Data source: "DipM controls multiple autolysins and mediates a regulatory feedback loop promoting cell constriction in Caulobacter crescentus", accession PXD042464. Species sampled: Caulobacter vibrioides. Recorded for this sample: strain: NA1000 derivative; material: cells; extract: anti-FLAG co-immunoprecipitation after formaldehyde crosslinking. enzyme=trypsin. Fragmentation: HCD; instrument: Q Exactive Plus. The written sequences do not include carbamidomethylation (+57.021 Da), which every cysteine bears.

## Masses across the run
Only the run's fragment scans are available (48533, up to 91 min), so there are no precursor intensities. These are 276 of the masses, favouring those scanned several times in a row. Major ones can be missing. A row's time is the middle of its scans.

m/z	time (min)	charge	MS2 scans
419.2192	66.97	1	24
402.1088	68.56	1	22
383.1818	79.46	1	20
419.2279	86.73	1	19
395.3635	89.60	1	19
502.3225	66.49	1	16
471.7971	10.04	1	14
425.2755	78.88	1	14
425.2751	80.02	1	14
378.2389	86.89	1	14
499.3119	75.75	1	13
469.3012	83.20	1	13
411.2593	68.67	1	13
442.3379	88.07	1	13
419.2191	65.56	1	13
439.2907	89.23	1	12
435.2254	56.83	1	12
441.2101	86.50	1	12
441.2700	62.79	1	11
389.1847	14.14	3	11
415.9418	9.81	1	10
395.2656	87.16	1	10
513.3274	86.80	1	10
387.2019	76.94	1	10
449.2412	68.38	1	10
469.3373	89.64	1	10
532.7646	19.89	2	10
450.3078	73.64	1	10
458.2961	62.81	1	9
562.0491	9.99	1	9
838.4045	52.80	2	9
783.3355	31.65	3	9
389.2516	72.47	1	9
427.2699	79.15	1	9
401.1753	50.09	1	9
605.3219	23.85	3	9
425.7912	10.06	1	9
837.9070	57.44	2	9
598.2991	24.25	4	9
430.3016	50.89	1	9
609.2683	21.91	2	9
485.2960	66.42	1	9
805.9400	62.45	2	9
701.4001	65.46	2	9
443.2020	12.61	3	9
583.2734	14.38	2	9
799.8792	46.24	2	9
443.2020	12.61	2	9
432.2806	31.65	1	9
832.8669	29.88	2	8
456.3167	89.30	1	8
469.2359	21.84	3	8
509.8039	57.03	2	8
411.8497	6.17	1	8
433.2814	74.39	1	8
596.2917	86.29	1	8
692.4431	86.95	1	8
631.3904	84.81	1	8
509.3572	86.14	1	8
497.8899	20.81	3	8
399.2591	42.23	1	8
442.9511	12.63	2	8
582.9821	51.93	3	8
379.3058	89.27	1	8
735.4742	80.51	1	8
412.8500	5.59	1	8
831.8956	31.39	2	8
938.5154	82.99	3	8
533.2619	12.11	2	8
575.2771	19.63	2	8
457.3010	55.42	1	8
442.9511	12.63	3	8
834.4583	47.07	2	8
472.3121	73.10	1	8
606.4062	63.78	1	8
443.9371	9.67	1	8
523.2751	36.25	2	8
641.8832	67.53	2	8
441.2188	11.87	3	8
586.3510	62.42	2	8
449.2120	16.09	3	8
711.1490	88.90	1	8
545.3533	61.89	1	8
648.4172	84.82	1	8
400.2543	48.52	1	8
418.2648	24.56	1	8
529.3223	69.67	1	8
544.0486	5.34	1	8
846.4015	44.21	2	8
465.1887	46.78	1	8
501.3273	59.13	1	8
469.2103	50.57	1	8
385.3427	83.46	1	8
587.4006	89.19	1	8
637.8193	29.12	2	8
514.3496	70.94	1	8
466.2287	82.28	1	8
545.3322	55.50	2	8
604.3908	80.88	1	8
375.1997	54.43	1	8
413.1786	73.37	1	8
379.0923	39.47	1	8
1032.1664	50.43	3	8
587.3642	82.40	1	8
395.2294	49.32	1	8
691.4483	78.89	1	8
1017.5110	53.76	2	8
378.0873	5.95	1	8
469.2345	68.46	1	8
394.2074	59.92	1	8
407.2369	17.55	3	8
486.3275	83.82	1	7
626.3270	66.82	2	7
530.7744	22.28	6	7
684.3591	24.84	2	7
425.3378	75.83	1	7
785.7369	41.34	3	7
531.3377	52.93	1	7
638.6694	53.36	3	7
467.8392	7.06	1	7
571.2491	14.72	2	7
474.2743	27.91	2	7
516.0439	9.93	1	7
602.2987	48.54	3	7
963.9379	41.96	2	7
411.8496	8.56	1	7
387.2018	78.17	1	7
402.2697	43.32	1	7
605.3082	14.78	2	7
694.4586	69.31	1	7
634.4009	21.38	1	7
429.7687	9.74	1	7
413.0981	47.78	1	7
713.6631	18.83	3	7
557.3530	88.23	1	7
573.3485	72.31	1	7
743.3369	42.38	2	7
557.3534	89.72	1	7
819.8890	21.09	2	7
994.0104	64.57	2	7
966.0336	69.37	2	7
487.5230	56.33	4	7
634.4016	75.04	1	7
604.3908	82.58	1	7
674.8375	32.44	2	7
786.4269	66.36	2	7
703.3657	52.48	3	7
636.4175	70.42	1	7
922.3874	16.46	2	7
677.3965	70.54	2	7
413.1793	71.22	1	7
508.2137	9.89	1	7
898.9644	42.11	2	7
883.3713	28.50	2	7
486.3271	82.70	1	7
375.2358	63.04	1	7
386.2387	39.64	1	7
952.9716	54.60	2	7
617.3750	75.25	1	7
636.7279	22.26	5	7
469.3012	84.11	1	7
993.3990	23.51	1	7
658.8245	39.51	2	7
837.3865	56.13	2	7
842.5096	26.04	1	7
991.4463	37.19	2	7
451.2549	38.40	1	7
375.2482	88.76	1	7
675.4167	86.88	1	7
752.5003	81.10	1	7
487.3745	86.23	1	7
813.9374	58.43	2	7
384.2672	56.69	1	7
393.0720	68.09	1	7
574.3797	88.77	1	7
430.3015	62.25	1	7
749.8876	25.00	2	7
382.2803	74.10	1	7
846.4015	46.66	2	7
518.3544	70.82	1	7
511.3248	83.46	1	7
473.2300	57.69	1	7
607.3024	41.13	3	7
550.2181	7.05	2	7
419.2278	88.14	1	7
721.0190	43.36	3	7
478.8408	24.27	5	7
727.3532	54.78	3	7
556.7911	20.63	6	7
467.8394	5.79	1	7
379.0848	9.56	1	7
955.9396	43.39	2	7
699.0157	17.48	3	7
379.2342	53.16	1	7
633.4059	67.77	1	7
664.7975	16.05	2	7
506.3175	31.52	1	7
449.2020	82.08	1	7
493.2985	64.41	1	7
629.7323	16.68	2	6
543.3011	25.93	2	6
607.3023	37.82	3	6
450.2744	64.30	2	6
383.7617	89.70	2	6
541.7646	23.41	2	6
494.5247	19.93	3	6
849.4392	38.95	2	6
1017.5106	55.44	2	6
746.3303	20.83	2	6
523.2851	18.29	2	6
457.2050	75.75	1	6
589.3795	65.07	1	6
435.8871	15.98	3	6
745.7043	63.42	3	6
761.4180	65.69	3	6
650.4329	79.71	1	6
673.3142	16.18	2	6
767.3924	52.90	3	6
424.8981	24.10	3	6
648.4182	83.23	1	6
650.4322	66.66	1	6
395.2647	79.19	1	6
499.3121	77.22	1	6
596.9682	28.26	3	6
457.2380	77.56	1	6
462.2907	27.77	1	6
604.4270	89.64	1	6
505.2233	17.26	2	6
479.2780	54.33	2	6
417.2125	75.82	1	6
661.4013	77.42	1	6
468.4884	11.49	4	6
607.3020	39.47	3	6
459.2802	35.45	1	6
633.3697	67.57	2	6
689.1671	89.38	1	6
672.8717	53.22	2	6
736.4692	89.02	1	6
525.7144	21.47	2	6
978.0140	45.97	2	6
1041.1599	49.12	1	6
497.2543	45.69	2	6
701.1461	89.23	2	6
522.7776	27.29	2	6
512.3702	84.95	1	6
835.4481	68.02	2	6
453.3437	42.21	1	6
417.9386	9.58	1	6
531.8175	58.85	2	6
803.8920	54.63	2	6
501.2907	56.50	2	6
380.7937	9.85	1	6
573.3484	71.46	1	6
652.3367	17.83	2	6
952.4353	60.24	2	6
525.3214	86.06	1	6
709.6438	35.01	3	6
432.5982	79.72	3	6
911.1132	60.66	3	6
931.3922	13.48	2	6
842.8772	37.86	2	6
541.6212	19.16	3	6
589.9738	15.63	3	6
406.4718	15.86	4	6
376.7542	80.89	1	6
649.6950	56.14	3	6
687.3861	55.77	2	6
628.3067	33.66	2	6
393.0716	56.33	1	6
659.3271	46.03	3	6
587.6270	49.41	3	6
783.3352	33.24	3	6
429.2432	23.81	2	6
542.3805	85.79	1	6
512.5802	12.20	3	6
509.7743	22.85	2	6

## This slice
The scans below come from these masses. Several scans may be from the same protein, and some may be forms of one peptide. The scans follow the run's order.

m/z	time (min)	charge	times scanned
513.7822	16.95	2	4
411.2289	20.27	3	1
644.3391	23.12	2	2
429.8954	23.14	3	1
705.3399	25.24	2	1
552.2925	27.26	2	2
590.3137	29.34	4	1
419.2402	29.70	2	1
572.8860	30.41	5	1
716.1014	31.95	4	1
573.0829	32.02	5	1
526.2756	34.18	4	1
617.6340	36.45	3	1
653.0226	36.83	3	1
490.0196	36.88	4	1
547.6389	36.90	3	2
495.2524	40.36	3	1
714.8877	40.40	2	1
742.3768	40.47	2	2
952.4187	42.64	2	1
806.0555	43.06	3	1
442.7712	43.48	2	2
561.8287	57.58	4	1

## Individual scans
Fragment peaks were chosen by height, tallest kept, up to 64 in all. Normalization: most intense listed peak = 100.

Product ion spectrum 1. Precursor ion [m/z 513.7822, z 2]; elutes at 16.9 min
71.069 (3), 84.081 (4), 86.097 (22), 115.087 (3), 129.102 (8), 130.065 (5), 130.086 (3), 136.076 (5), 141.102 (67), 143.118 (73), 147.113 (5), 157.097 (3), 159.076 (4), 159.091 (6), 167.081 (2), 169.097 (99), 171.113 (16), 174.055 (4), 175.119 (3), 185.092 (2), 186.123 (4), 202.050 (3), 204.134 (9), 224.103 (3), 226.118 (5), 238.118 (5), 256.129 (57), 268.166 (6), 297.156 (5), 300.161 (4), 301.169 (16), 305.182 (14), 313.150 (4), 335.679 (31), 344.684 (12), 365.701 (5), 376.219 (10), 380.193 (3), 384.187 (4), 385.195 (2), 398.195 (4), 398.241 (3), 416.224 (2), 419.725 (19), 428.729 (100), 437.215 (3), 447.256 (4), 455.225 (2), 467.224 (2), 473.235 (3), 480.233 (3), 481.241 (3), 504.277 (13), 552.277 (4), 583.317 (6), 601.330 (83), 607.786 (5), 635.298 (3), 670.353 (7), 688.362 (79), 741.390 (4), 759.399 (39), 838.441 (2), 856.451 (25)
Interpreted peaks: 84.081 (K-NH3 immonium) | 86.097 (L/I immonium) | 129.102 (y1-H2O) | 130.086 (y1-NH3) | 141.102 (int. PA-CO) | 143.118 (a2) | 147.113 (y1) | 157.097 (int. SP-CO) | 159.076 (int. AS) | 167.081 (int. SP-H2O) | 169.097 (int. PA) | 171.113 (b2) | 185.092 (int. SP) | 186.123 (y2-H2O) | 204.134 (y2) | 226.118 (int. PGA) | 238.118 (int. PAS-H2O) | 256.129 (int. PAS) | 268.166 (b3) | 297.156 (int. PGAA) | 301.169 (y7^2) | 305.182 (y3) | 313.150 (int. ASPG) | 335.679 (y8-H2O^2) | 344.684 (y8^2) | 376.219 (y4) | 419.725 (y10-H2O^2) | 428.729 (y10^2) | 447.256 (y5) | 455.225 (int. PGAATG) | 481.241 (int. PASPGA) | 504.277 (y6) | 583.317 (y7-H2O) | 601.330 (y7) | 670.353 (y8-H2O) | 688.362 (y8) | 741.390 (y9-H2O) | 759.399 (y9) | 838.441 (y10-H2O) | 856.451 (y10)
Suggested sequence: GLPASPGAATGK [0.99]
From: Pyruvate, phosphate dikinase (CCNA_01538, A0A0H3C7L8)

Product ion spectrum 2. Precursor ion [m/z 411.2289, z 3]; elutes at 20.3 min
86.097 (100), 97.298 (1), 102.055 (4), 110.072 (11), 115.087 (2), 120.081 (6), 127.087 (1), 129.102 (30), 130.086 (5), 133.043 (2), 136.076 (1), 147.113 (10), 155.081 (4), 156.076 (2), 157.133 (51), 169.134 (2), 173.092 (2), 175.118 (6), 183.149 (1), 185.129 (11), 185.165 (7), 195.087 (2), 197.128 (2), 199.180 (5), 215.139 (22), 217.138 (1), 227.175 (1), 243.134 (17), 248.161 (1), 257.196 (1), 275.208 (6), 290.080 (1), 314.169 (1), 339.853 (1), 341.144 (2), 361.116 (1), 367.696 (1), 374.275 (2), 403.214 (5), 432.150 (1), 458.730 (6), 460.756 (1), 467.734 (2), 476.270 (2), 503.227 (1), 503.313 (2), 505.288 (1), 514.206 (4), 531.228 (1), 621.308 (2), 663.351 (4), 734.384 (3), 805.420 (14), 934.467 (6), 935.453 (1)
Interpreted peaks: 86.097 (L/I immonium) | 102.055 (E immonium) | 129.102 (y1-H2O) | 130.086 (y1-NH3) | 133.043 (C(cam) immonium) | 147.113 (y1) | 157.133 (a2) | 185.129 (b2) | 199.180 (int. IL-CO) | 215.139 (int. LE-CO) | 227.175 (int. IL) | 243.134 (int. LE) | 257.196 (y2-H2O) | 275.208 (y2) | 290.080 (int. CE) | 314.169 (int. LEA) | 361.116 (int. ACE) | 367.696 (y6^2) | 374.275 (y3) | 403.214 (y7^2) | 432.150 (int. EAAC) | 458.730 (y8-H2O^2) | 467.734 (y8^2) | 503.313 (y4) | 663.351 (y5) | 734.384 (y6) | 805.420 (y7) | 934.467 (y8)
Suggested sequence: AILEAACEVKK [0.99]
From: Pyruvate, phosphate dikinase (CCNA_01538, A0A0H3C7L8)

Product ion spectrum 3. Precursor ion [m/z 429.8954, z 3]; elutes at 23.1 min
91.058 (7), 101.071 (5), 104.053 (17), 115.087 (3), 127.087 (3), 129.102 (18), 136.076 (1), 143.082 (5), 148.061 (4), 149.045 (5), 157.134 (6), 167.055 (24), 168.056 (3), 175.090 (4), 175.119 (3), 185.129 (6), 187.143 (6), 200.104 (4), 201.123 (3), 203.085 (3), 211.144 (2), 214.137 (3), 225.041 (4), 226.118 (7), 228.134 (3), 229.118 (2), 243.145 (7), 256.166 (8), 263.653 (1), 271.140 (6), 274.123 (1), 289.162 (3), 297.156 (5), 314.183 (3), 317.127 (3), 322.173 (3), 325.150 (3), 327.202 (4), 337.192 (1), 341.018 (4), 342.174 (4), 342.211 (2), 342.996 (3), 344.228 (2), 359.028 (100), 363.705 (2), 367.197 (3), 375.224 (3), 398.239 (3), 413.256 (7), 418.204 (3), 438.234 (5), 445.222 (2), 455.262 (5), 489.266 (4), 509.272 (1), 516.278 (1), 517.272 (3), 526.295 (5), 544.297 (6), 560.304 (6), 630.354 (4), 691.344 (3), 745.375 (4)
Interpreted peaks: 101.071 (Q immonium) | 104.053 (M immonium) | 148.061 (y1) | 157.134 (a2) | 185.129 (b2) | 229.118 (y2-H2O) | 256.166 (b3) | 271.140 (int. AAQ) | 274.123 (int. AAM) | 314.183 (int. ANK) | 317.127 (int. MAN) | 327.202 (b4) | 342.211 (int. NKV) | 375.224 (y3) | 438.234 (b5-NH3) | 445.222 (int. MANK) | 455.262 (b5) | 489.266 (y4) | 509.272 (b6-NH3) | 526.295 (b6) | 560.304 (y5) | 691.344 (y6)
Suggested sequence: LAAAQAAMANKVE [0.99]
From: Pyruvate, phosphate dikinase (CCNA_01538, A0A0H3C7L8)

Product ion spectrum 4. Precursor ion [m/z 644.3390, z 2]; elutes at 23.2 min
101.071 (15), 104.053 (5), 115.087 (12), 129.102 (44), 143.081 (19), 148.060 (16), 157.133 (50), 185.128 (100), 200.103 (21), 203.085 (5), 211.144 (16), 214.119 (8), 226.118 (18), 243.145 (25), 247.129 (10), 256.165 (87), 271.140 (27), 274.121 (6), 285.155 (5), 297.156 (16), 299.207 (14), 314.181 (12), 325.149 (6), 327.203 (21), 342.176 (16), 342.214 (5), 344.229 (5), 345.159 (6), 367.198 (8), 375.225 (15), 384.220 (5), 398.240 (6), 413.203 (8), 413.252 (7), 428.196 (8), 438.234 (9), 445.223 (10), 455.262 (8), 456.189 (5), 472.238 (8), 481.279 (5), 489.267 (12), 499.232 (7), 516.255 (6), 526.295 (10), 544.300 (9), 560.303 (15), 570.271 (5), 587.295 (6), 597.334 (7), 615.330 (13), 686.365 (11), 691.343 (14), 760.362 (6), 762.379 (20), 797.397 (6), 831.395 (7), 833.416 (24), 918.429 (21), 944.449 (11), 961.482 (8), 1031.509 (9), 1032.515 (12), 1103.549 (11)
Same neutral mass as scan 3, in a different charge state and at about the same time. Recurring here: scan 3's b4, b5, b6, y1, y3, y4, y5 and y6.
Interpreted peaks: 101.071 (Q immonium) | 104.053 (M immonium) | 115.087 (int. AA-CO) | 143.081 (int. AA) | 148.060 (y1) | 157.133 (a2) | 185.128 (b2) | 200.103 (int. AQ) | 203.085 (int. AM) | 214.119 (int. AAA) | 243.145 (int. NK) | 247.129 (y2) | 256.165 (b3) | 271.140 (int. AAQ) | 274.121 (int. AAM) | 299.207 (a4) | 314.181 (int. ANK) | 327.203 (b4) | 342.176 (int. AAAQ) | 342.214 (int. NKV) | 345.159 (int. AAMA) | 375.225 (y3) | 413.252 (int. ANKV) | 438.234 (b5-NH3) | 445.223 (int. MANK) | 455.262 (b5) | 472.238 (y4-NH3) | 489.267 (y4) | 526.295 (b6) | 560.303 (y5) | 597.334 (b7) | 691.343 (y6) | 762.379 (y7) | 833.416 (y8) | 944.449 (y9-NH3) | 961.482 (y9) | 1032.515 (y10) | 1103.549 (y11)
Suggested sequence: LAAAQAAMANKVE [0.99]
From: Pyruvate, phosphate dikinase (CCNA_01538, A0A0H3C7L8)

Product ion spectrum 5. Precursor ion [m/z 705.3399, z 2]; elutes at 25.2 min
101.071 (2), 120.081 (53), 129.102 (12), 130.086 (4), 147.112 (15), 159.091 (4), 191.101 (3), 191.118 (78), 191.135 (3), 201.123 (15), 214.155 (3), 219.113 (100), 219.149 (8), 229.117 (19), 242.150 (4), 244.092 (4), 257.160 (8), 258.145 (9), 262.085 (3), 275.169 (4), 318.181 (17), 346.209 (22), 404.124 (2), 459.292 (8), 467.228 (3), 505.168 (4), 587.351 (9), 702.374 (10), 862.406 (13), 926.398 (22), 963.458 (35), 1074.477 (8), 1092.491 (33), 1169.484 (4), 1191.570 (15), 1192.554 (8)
Interpreted peaks: 101.071 (Q immonium) | 120.081 (F immonium) | 129.102 (y1-H2O) | 130.086 (y1-NH3) | 147.112 (y1) | 191.118 (a2) | 201.123 (int. VE-CO) | 214.155 (int. QL-CO) | 219.113 (b2) | 229.117 (int. VE) | 242.150 (int. QL) | 244.092 (int. DQ) | 257.160 (y2-H2O) | 258.145 (y2-NH3) | 262.085 (int. TC) | 275.169 (y2) | 318.181 (b3) | 346.209 (y3) | 404.124 (int. CDQ) | 459.292 (y4) | 505.168 (int. TCDQ) | 587.351 (y5) | 702.374 (y6) | 862.406 (y7) | 963.458 (y8) | 1074.477 (y9-H2O) | 1092.491 (y9) | 1191.570 (y10)
Suggested sequence: AFVETCDQLAQK [0.99]
From: Multifunctional fatty acid oxidation complex subunit alpha FadJ (CCNA_00074, A0A0H3C4F3)

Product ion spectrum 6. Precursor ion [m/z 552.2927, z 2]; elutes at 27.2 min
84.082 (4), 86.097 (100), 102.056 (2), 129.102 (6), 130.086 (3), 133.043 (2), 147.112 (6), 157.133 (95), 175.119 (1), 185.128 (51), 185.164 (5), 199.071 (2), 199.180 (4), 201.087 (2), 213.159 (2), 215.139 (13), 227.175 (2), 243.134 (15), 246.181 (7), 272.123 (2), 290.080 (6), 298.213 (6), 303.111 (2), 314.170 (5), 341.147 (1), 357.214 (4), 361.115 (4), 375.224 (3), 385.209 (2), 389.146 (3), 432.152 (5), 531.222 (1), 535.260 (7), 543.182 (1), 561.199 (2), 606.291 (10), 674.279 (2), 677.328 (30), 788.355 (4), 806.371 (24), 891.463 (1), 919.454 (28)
Against scan 2, this peptide measures about 128.09 Da lighter. Recurring here: scan 2's b2 and y1. Moved by the same mass: scan 2's y3 to 246.181 (y2 here), y4 to 375.224 (y3 here), y5 to 535.260 (y4 here), y6 to 606.291 (y5 here), y7 to 677.328 (y6 here).
Interpreted peaks: 84.082 (K-NH3 immonium) | 86.097 (L/I immonium) | 102.056 (E immonium) | 129.102 (y1-H2O) | 130.086 (y1-NH3) | 133.043 (C(cam) immonium) | 147.112 (y1) | 157.133 (a2) | 185.128 (b2) | 199.180 (int. IL-CO) | 201.087 (int. EA) | 215.139 (int. LE-CO) | 227.175 (int. IL) | 243.134 (int. LE) | 246.181 (y2) | 272.123 (int. EAA) | 290.080 (int. CE) | 298.213 (b3) | 303.111 (int. AAC) | 314.170 (int. LEA) | 357.214 (y3-H2O) | 361.115 (int. ACE) | 375.224 (y3) | 385.209 (int. LEAA) | 389.146 (int. CEV) | 432.152 (int. EAAC) | 535.260 (y4) | 606.291 (y5) | 677.328 (y6) | 788.355 (y7-H2O) | 806.371 (y7) | 919.454 (y8)
Suggested sequence: AILEAACEVK [0.99]
From: Pyruvate, phosphate dikinase (CCNA_01538, A0A0H3C7L8)

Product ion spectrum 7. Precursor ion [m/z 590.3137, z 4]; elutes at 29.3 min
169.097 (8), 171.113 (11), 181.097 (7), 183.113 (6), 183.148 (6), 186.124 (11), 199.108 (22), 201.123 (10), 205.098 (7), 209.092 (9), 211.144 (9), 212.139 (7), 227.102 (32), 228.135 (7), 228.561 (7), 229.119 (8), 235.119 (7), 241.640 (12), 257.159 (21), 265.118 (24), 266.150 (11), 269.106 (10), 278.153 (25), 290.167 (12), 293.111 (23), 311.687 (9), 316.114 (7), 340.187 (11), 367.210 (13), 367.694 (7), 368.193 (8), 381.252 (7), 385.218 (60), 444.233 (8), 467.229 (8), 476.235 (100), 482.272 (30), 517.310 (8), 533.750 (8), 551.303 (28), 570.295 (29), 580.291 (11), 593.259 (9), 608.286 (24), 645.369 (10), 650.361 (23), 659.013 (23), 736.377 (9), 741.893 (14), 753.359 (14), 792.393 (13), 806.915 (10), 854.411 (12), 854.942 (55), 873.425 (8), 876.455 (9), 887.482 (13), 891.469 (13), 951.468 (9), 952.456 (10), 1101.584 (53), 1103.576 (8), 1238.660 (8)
Interpreted peaks: 169.097 (int. PA) | 171.113 (int. VA) | 183.148 (int. PL-CO) | 186.124 (int. GK) | 199.108 (int. PE-CO) | 209.092 (int. PE-H2O) | 211.144 (int. PL) | 227.102 (int. PE) | 235.119 (int. HP) | 241.640 (b5^2) | 257.159 (b3) | 266.150 (int. PPA) | 269.106 (int. MH) | 278.153 (y2) | 290.167 (b6^2) | 316.114 (int. GEE) | 340.187 (int. PEI) | 367.210 (b4-H2O) | 368.193 (b4-NH3) | 381.252 (int. PLVA) | 385.218 (b4) | 482.272 (b5) | 551.303 (y10^2) | 570.295 (y15^3) | 593.259 (y5) | 608.286 (int. PEIMH) | 650.361 (b7) | 741.893 (y13^2) | 792.393 (y7) | 854.942 (y15^2) | 876.455 (b9) | 891.469 (y8) | 1101.584 (y10) | 1238.660 (y11)
Suggested sequence: AGKQPPAPEIMHPLVAKGEEMK [0.99]
From: Pyruvate, phosphate dikinase (CCNA_01538, A0A0H3C7L8)

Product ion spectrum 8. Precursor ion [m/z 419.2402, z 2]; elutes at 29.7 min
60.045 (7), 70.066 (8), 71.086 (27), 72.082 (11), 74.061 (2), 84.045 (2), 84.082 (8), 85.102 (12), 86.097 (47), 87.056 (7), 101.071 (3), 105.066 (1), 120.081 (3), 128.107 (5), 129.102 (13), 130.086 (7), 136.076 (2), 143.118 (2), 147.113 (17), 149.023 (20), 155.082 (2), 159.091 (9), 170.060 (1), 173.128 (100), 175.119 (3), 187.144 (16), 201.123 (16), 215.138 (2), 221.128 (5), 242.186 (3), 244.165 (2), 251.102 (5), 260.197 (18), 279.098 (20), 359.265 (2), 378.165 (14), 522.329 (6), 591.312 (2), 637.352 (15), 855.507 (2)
Interpreted peaks: 60.045 (a1) | 72.082 (V immonium) | 84.082 (K-NH3 immonium) | 86.097 (L/I immonium) | 129.102 (y1-H2O) | 130.086 (y1-NH3) | 136.076 (Y immonium) | 147.113 (y1) | 173.128 (a2) | 201.123 (b2) | 242.186 (y2-H2O) | 251.102 (int. DY-CO) | 260.197 (y2) | 279.098 (int. DY) | 359.265 (y3) | 378.165 (int. DYV) | 522.329 (y4) | 637.352 (y5)
Suggested sequence: SIDYVLK [0.99]
From: Multifunctional fatty acid oxidation complex subunit alpha FadJ (CCNA_00074, A0A0H3C4F3)

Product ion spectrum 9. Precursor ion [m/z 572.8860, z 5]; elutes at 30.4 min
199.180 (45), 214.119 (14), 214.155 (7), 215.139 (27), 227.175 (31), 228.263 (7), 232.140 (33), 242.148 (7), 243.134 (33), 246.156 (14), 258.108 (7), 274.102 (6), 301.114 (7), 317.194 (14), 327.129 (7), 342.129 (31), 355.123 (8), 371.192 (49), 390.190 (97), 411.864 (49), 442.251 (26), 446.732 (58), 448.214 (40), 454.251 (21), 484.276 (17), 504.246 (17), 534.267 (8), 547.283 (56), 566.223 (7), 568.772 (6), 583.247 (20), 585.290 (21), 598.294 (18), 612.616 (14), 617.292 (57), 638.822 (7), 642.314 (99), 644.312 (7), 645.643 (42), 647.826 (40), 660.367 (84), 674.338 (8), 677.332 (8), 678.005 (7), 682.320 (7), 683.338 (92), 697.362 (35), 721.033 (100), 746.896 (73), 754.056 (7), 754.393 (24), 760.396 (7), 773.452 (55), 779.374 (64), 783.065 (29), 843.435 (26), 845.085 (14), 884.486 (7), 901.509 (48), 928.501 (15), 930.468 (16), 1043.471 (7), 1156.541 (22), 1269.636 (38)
Interpreted peaks: 199.180 (int. IL-CO) | 214.119 (b3) | 227.175 (int. IL) | 246.156 (y2) | 274.102 (int. GES) | 301.114 (int. NGE) | 317.194 (y3) | 342.129 (int. PED) | 390.190 (y7^2) | 411.864 (y11^3) | 446.732 (y8^2) | 454.251 (y4) | 504.246 (y9^2) | 568.772 (y10^2) | 583.247 (b7-H2O) | 585.290 (y5) | 612.616 (y16^3) | 617.292 (y11^2) | 642.314 (y6) | 645.643 (y17^3) | 682.320 (b8-H2O) | 683.338 (y18^3) | 721.033 (y19^3) | 754.056 (y20^3) | 779.374 (y7) | 783.065 (y21^3) | 845.085 (y23^3) | 930.468 (y26^3)
Suggested sequence: AAANGESVILVREETSPEDIHGMHAAR [0.99]
From: Pyruvate, phosphate dikinase (CCNA_01538, A0A0H3C7L8)

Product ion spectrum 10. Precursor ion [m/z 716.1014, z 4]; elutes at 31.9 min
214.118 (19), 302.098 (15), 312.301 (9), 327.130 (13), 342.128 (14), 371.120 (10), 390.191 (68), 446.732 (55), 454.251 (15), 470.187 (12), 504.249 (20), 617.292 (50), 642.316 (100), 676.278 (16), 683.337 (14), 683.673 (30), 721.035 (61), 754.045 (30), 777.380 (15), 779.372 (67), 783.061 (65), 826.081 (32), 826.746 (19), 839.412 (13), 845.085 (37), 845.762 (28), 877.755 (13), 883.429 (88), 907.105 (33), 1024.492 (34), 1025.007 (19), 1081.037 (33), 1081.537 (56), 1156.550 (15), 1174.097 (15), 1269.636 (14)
Interpreted peaks: 214.118 (b3) | 302.098 (int. N(+0.98)GE) | 342.128 (int. PED) | 390.191 (y7^2) | 446.732 (y8^2) | 454.251 (y4) | 504.249 (y9^2) | 617.292 (y11^2) | 642.316 (y6) | 683.337 (y18^3) | 683.673 (y18^3 iso1) | 721.035 (y19^3) | 754.045 (y20^3) | 779.372 (y7) | 783.061 (y21^3) | 826.081 (y22^3) | 845.085 (y23^3) | 883.429 (y24^3) | 907.105 (y25^3) | 1024.492 (y18^2) | 1081.037 (y19^2) | 1081.537 (y19^2 iso1) | 1174.097 (y21^2)
Suggested sequence: AAAN(+0.98)GESVILVREETSPEDIHGMHAAR [0.40]
From: Pyruvate, phosphate dikinase (CCNA_01538, A0A0H3C7L8), if the peptide is right

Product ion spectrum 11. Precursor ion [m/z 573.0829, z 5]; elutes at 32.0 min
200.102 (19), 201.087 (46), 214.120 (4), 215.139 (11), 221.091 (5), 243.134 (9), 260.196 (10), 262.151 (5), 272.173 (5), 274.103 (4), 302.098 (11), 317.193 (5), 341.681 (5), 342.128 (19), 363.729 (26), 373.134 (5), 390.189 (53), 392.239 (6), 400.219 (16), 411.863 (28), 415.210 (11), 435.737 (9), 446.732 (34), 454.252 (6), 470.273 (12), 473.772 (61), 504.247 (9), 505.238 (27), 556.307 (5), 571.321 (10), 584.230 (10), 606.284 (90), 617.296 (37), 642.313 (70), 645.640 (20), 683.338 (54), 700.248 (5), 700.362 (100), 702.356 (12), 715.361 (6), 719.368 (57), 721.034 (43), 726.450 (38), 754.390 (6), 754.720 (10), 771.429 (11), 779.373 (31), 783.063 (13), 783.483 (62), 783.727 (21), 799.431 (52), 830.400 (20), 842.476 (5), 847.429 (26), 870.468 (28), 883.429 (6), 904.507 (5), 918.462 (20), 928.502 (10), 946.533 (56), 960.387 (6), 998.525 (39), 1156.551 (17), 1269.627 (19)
Interpreted peaks: 214.120 (b3) | 274.103 (int. GES) | 302.098 (int. N(+0.98)GE) | 317.193 (y3) | 342.128 (int. PED) | 373.134 (int. AN(+0.98)GE) | 390.189 (y7^2) | 411.863 (y11^3) | 446.732 (y8^2) | 454.252 (y4) | 504.247 (y9^2) | 584.230 (b7-H2O) | 617.296 (y11^2) | 642.313 (y6) | 645.640 (y17^3) | 683.338 (y18^3) | 721.034 (y19^3) | 779.373 (y7) | 783.063 (y21^3) | 883.429 (y24^3)
Suggested sequence: AAAN(+0.98)GESVILVREETSPEDIHGMHAAR [0.40]
From: Pyruvate, phosphate dikinase (CCNA_01538, A0A0H3C7L8), if the peptide is right

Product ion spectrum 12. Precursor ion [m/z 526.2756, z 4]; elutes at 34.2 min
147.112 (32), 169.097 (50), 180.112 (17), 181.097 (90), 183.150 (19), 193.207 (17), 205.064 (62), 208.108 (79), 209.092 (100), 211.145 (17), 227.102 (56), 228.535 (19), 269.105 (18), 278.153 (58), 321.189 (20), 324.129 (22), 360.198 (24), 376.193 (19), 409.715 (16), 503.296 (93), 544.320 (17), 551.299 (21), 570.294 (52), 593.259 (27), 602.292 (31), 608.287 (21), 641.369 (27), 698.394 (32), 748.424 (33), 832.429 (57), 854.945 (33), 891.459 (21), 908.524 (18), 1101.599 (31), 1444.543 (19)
Against scan 7, this peptide measures about 256.15 Da lighter. Shared peaks include scan 7's y2, y5, y8, y10, y10^2, y15^2 and y15^3.
Interpreted peaks: 147.112 (y1) | 208.108 (b2-H2O) | 209.092 (b2-NH3) | 278.153 (y2) | 376.193 (b4-H2O) | 551.299 (y10^2) | 570.294 (y15^3) | 593.259 (y5) | 602.292 (b6-H2O) | 608.287 (int. PEIMH) | 854.945 (y15^2) | 891.459 (y8) | 1101.599 (y10)
Suggested sequence: QPPAPEIMHPLVAKGEEMK [0.90]
From: Pyruvate, phosphate dikinase (CCNA_01538, A0A0H3C7L8)
Likely also present: AGSATPSPPIGPALGQR, 3+, precursor 526.29. Ions: 360.198 (y3) | 544.320 (y5) | 641.369 (y6) | 698.394 (y7) | 908.524 (y9)

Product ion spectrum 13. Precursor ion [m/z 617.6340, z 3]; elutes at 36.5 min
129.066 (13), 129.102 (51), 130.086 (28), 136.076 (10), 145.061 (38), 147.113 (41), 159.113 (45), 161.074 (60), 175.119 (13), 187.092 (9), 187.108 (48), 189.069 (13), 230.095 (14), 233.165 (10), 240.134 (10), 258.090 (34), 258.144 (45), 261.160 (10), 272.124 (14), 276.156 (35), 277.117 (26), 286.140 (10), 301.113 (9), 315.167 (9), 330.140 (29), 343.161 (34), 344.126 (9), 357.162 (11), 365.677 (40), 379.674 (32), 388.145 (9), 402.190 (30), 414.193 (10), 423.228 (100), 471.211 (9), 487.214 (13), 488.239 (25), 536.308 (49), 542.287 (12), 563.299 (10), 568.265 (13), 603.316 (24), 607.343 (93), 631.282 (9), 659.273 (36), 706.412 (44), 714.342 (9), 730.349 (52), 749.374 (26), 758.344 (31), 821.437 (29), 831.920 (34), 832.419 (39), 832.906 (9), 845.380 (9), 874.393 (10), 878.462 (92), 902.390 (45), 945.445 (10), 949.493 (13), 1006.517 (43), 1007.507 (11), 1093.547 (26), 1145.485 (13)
Interpreted peaks: 129.066 (int. GA) | 129.102 (y1-H2O) | 130.086 (y1-NH3) | 145.061 (int. SG) | 147.113 (y1) | 159.113 (int. VS-CO) | 161.074 (a2) | 187.108 (int. VS) | 189.069 (b2) | 230.095 (int. PC-CO) | 233.165 (int. IF-CO) | 258.090 (int. PC) | 258.144 (y2-H2O) | 261.160 (int. IF) | 272.124 (int. GDV) | 276.156 (y2) | 277.117 (int. FE) | 286.140 (int. DVA) | 301.113 (int. GAGD) | 315.167 (int. VSGA) | 330.140 (b6^2) | 343.161 (int. AGDV) | 379.674 (b7^2) | 402.190 (b4) | 414.193 (b8-H2O^2) | 423.228 (y3) | 471.211 (int. GRPC) | 487.214 (b10^2) | 536.308 (y4) | 607.343 (y5) | 631.282 (a6) | 659.273 (b6) | 706.412 (y6) | 730.349 (a7) | 758.344 (b7) | 821.437 (y7) | 831.920 (y16^2) | 832.419 (y16^2 iso1) | 845.380 (b8) | 878.462 (y8) | 902.390 (b9) | 949.493 (y9) | 1006.517 (y10) | 1093.547 (y11) | 1145.485 (b12)
Suggested sequence: GMGRPCVSGAGDVAIFEK [0.99]
From: Pyruvate, phosphate dikinase (CCNA_01538, A0A0H3C7L8)

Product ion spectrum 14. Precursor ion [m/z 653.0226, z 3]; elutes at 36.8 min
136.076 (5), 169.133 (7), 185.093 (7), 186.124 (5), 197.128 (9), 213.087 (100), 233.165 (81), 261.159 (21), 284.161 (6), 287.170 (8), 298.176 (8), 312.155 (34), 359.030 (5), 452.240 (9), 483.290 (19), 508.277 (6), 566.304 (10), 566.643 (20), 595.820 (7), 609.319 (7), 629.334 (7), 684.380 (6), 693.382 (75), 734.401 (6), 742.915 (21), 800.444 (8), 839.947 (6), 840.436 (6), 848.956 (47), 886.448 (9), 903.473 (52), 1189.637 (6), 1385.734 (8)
Interpreted peaks: 169.133 (int. VP-CO) | 185.093 (int. PD-CO) | 186.124 (y2-H2O) | 197.128 (int. VP) | 213.087 (int. PD) | 233.165 (a2) | 261.159 (b2) | 287.170 (y3-CH4SO) | 298.176 (int. PVT) | 312.155 (int. PDV) | 452.240 (y8^2) | 483.290 (int. PVTGK) | 508.277 (int. PDVPV) | 566.304 (y16^3) | 684.380 (y13-H2O^2) | 693.382 (y13^2) | 734.401 (y14-NH3^2) | 742.915 (y14^2) | 839.947 (y16-H2O^2) | 840.436 (y16-NH3^2) | 848.956 (y16^2) | 886.448 (y8-NH3) | 903.473 (y8) | 1189.637 (y11)
Suggested sequence: IFPDVPVTGKPAEVRM(+15.99)GK [0.90]
From: Large ribosomal subunit protein uL16 (rplP, B8H4E1)

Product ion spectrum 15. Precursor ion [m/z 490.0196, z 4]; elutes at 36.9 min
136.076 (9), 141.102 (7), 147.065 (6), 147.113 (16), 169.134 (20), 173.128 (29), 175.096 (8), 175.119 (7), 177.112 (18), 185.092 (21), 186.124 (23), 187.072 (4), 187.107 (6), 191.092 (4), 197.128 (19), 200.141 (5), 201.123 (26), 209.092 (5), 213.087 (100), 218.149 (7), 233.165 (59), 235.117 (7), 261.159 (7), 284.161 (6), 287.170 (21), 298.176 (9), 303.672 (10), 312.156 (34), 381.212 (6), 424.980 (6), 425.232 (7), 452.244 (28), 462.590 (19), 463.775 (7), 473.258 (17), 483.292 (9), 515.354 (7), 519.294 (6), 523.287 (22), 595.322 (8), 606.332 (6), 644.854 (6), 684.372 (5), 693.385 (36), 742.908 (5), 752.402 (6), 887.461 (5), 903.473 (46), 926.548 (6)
The same neutral mass as scan 14, at another charge and at about the same time. Recurring here: scan 14's b2, y8, y8^2, y13^2 and y14^2.
Interpreted peaks: 147.113 (y1) | 186.124 (y2-H2O) | 187.107 (y2-NH3) | 233.165 (a2) | 261.159 (b2) | 287.170 (y3-CH4SO) | 298.176 (int. PVT) | 303.672 (y5^2) | 312.156 (int. PDV) | 424.980 (y16^4) | 425.232 (y16^4 iso1) | 452.244 (y8^2) | 462.590 (y13^3) | 483.292 (int. PVTGK) | 519.294 (b10-NH3^2) | 595.322 (y11^2) | 606.332 (y5) | 644.854 (y12^2) | 684.372 (y13-H2O^2) | 693.385 (y13^2) | 742.908 (y14^2) | 903.473 (y8)
Suggested sequence: IFPDVPVTGKPAEVRM(+15.99)GK [0.90]
From: Large ribosomal subunit protein uL16 (rplP, B8H4E1)

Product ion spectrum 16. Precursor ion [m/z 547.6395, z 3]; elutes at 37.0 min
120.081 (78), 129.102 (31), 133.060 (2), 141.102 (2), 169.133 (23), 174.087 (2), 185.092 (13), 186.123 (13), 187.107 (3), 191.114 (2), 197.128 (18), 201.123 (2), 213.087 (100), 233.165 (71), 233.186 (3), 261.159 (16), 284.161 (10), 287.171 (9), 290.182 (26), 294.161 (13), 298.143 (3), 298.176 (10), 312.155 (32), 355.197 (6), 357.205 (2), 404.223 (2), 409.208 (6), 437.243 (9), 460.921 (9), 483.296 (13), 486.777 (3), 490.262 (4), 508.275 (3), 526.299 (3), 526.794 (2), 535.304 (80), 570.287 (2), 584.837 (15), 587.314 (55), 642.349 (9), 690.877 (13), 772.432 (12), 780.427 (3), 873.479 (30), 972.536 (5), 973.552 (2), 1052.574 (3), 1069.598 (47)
Interpreted peaks: none
Suggested sequence: unknown

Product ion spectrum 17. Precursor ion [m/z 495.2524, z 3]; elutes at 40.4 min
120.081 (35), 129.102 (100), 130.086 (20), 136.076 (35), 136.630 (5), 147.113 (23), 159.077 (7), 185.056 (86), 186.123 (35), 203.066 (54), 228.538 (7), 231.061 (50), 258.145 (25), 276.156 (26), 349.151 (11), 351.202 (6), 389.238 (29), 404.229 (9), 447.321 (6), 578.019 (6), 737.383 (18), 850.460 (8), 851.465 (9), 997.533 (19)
Interpreted peaks: 120.081 (F immonium) | 129.102 (y1-H2O) | 130.086 (y1-NH3) | 136.076 (Y immonium) | 147.113 (y1) | 186.123 (int. GK) | 203.066 (a2) | 231.061 (b2) | 258.145 (y2-H2O) | 276.156 (y2) | 349.151 (int. NAY) | 389.238 (y3) | 404.229 (int. AGKF) | 737.383 (y6) | 850.460 (y7) | 997.533 (y8)
Suggested sequence: DDAGKFLNAYIEK [0.99]
From: Pyruvate, phosphate dikinase (CCNA_01538, A0A0H3C7L8)

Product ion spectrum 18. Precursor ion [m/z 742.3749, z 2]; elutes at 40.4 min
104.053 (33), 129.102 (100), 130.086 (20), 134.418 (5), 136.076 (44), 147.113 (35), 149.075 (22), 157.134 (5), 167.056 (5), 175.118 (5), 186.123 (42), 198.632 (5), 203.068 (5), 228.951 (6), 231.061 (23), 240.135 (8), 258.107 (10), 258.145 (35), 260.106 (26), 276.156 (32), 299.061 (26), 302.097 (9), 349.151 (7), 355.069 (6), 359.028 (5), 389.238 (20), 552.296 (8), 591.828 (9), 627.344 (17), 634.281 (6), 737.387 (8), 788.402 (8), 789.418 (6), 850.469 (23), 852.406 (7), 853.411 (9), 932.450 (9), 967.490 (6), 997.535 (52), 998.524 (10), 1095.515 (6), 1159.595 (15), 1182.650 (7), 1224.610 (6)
The same neutral mass as scan 17, in a different charge state and at about the same time. Shared peaks include that scan's b2, y1, y2, y3, y6, y7 and y8.
Interpreted peaks: 129.102 (y1-H2O) | 130.086 (y1-NH3) | 136.076 (Y immonium) | 147.113 (y1) | 186.123 (int. GK) | 203.068 (a2) | 231.061 (b2) | 258.145 (y2-H2O) | 276.156 (y2) | 302.097 (b3) | 349.151 (int. NAY) | 389.238 (y3) | 552.296 (y4) | 591.828 (y10^2) | 627.344 (y11^2) | 634.281 (b6) | 737.387 (y6) | 850.469 (y7) | 932.450 (b9) | 997.535 (y8) | 1095.515 (b10) | 1182.650 (y10)
Suggested sequence: DDAGKFLNAYIEK [0.99]
From: Pyruvate, phosphate dikinase (CCNA_01538, A0A0H3C7L8)

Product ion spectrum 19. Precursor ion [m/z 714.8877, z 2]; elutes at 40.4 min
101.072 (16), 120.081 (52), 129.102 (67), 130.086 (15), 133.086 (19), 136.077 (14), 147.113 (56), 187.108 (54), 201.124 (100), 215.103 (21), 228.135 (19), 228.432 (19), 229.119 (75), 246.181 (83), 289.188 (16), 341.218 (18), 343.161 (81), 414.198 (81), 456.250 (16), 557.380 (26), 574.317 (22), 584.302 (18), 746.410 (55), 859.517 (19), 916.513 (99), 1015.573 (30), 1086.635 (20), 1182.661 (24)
Interpreted peaks: 101.072 (Q immonium) | 129.102 (y1-H2O) | 130.086 (y1-NH3) | 147.113 (y1) | 187.108 (a2) | 201.124 (y2-NH3) | 215.103 (b2) | 228.135 (int. VQ) | 229.119 (int. LD) | 289.188 (y3) | 341.218 (int. AVAV) | 343.161 (b3) | 414.198 (b4) | 574.317 (y6) | 584.302 (b6) | 746.410 (y8) | 916.513 (y10) | 1015.573 (y11) | 1086.635 (y12)
Suggested sequence: DVQAVAVATGLDAAK [0.99]
From: Pyruvate, phosphate dikinase (CCNA_01538, A0A0H3C7L8)

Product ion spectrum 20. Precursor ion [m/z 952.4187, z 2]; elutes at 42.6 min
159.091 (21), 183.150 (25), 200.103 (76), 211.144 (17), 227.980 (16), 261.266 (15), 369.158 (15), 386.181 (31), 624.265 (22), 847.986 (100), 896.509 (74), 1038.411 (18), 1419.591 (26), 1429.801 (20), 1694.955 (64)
Interpreted peaks: 159.091 (W immonium) | 200.103 (b2) | 369.158 (b3-NH3) | 386.181 (b3) | 624.265 (y6) | 1038.411 (y12) | 1419.591 (y15)
Suggested sequence: AQWVYAFGGGGADGDASM(+15.99)K [0.90]
From: Pyruvate, phosphate dikinase (CCNA_01538, A0A0H3C7L8)

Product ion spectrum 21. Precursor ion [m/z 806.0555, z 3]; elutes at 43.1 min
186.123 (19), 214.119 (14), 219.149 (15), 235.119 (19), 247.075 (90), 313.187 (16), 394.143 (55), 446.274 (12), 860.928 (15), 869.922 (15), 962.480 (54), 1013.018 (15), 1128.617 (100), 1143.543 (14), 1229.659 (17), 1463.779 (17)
Interpreted peaks: 186.123 (int. VN-CO) | 214.119 (int. VN) | 235.119 (int. PH) | 247.075 (b2) | 394.143 (b3) | 446.274 (y4) | 962.480 (y17^2) | 1128.617 (y10) | 1229.659 (y11) | 1463.779 (y13)
Suggested sequence: MDFVSVNCPHTPATYHLLSAR [0.90]
From: Gluconate 2-dehydrogenase/glyoxylate reductase/hydroxypyruvate reductase (CCNA_03838, A0A0H3CE75)

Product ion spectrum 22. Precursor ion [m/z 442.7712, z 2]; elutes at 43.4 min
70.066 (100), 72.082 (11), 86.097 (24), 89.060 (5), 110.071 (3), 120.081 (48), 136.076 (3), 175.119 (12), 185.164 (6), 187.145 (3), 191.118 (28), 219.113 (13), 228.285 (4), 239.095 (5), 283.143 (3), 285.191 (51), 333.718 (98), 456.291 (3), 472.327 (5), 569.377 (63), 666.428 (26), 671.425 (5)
Interpreted peaks: 70.066 (P immonium) | 86.097 (L/I immonium) | 120.081 (F immonium) | 175.119 (y1) | 191.118 (a2) | 219.113 (b2) | 285.191 (y5^2) | 333.718 (y6^2) | 472.327 (y4) | 569.377 (y5) | 666.428 (y6)
Suggested sequence: FAPPALLR [0.99]
From: Multifunctional fatty acid oxidation complex subunit alpha FadJ (CCNA_00074, A0A0H3C4F3)

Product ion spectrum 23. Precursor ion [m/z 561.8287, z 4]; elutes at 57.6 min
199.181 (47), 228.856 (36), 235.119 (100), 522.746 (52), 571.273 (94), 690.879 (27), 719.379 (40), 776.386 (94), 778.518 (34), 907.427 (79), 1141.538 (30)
Interpreted peaks: 199.181 (a2) | 235.119 (int. PH) | 522.746 (y10^2) | 571.273 (y11^2) | 776.386 (y8) | 778.518 (b7) | 907.427 (y9) | 1141.538 (y11)
Suggested sequence: LLKLPNVVLLPHMGSATVEGR [0.90]
From: Gluconate 2-dehydrogenase/glyoxylate reductase/hydroxypyruvate reductase (CCNA_03838, A0A0H3CE75)

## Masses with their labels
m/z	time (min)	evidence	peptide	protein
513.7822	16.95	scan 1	GLPASPGAATGK	Pyruvate, phosphate dikinase (A0A0H3C7L8)
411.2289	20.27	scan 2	AILEAACEVKK	Pyruvate, phosphate dikinase (A0A0H3C7L8)
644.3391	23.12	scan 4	LAAAQAAMANKVE	Pyruvate, phosphate dikinase (A0A0H3C7L8)
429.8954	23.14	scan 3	LAAAQAAMANKVE	Pyruvate, phosphate dikinase (A0A0H3C7L8)
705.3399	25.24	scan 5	AFVETCDQLAQK	Multifunctional fatty acid oxidation complex subunit alpha FadJ (A0A0H3C4F3)
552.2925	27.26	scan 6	AILEAACEVK	Pyruvate, phosphate dikinase (A0A0H3C7L8)
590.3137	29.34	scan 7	AGKQPPAPEIMHPLVAKGEEMK	Pyruvate, phosphate dikinase (A0A0H3C7L8)
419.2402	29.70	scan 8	SIDYVLK	Multifunctional fatty acid oxidation complex subunit alpha FadJ (A0A0H3C4F3)
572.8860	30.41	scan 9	AAANGESVILVREETSPEDIHGMHAAR	Pyruvate, phosphate dikinase (A0A0H3C7L8)
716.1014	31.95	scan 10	AAAN(+0.98)GESVILVREETSPEDIHGMHAAR (only a guess)	Pyruvate, phosphate dikinase (A0A0H3C7L8), if the peptide is right
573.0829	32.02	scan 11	AAAN(+0.98)GESVILVREETSPEDIHGMHAAR (only a guess)	Pyruvate, phosphate dikinase (A0A0H3C7L8), if the peptide is right
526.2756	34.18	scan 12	QPPAPEIMHPLVAKGEEMK	Pyruvate, phosphate dikinase (A0A0H3C7L8)
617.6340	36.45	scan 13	GMGRPCVSGAGDVAIFEK	Pyruvate, phosphate dikinase (A0A0H3C7L8)
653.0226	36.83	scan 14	IFPDVPVTGKPAEVRM(+15.99)GK	rplP
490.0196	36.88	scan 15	IFPDVPVTGKPAEVRM(+15.99)GK	rplP
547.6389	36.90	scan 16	not assigned	-
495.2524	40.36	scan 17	DDAGKFLNAYIEK	Pyruvate, phosphate dikinase (A0A0H3C7L8)
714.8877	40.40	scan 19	DVQAVAVATGLDAAK	Pyruvate, phosphate dikinase (A0A0H3C7L8)
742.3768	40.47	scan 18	DDAGKFLNAYIEK	Pyruvate, phosphate dikinase (A0A0H3C7L8)
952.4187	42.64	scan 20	AQWVYAFGGGGADGDASM(+15.99)K	Pyruvate, phosphate dikinase (A0A0H3C7L8)
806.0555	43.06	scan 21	MDFVSVNCPHTPATYHLLSAR	Gluconate 2-dehydrogenase/glyoxylate reductase/hydroxypyruvate reductase (A0A0H3CE75)
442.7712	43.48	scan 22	FAPPALLR	Multifunctional fatty acid oxidation complex subunit alpha FadJ (A0A0H3C4F3)
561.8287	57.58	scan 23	LLKLPNVVLLPHMGSATVEGR	Gluconate 2-dehydrogenase/glyoxylate reductase/hydroxypyruvate reductase (A0A0H3CE75)

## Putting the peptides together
- Scans 1, 2, 3, 4, 6, 7, 9, 12, 13, 17, 18, 19 and 20: 11 peptides of Pyruvate, phosphate dikinase (CCNA_01538, A0A0H3C7L8). These scans cover residues 9-27, 415-426, 437-463, 482-499, 653-667, 703-735, 800-812 and 884-896 of its 896 residues. Scans 10 and 11 may belong here too.
- Scans 5, 8 and 22: 3 peptides of Multifunctional fatty acid oxidation complex subunit alpha FadJ (CCNA_00074, A0A0H3C4F3). These scans cover residues 487-493, 689-700 and 705-712 of its 733 residues.
- Scans 21 and 23: 2 peptides of Gluconate 2-dehydrogenase/glyoxylate reductase/hydroxypyruvate reductase (CCNA_03838, A0A0H3CE75). These scans cover residues 207-227 and 279-299 of its 328 residues.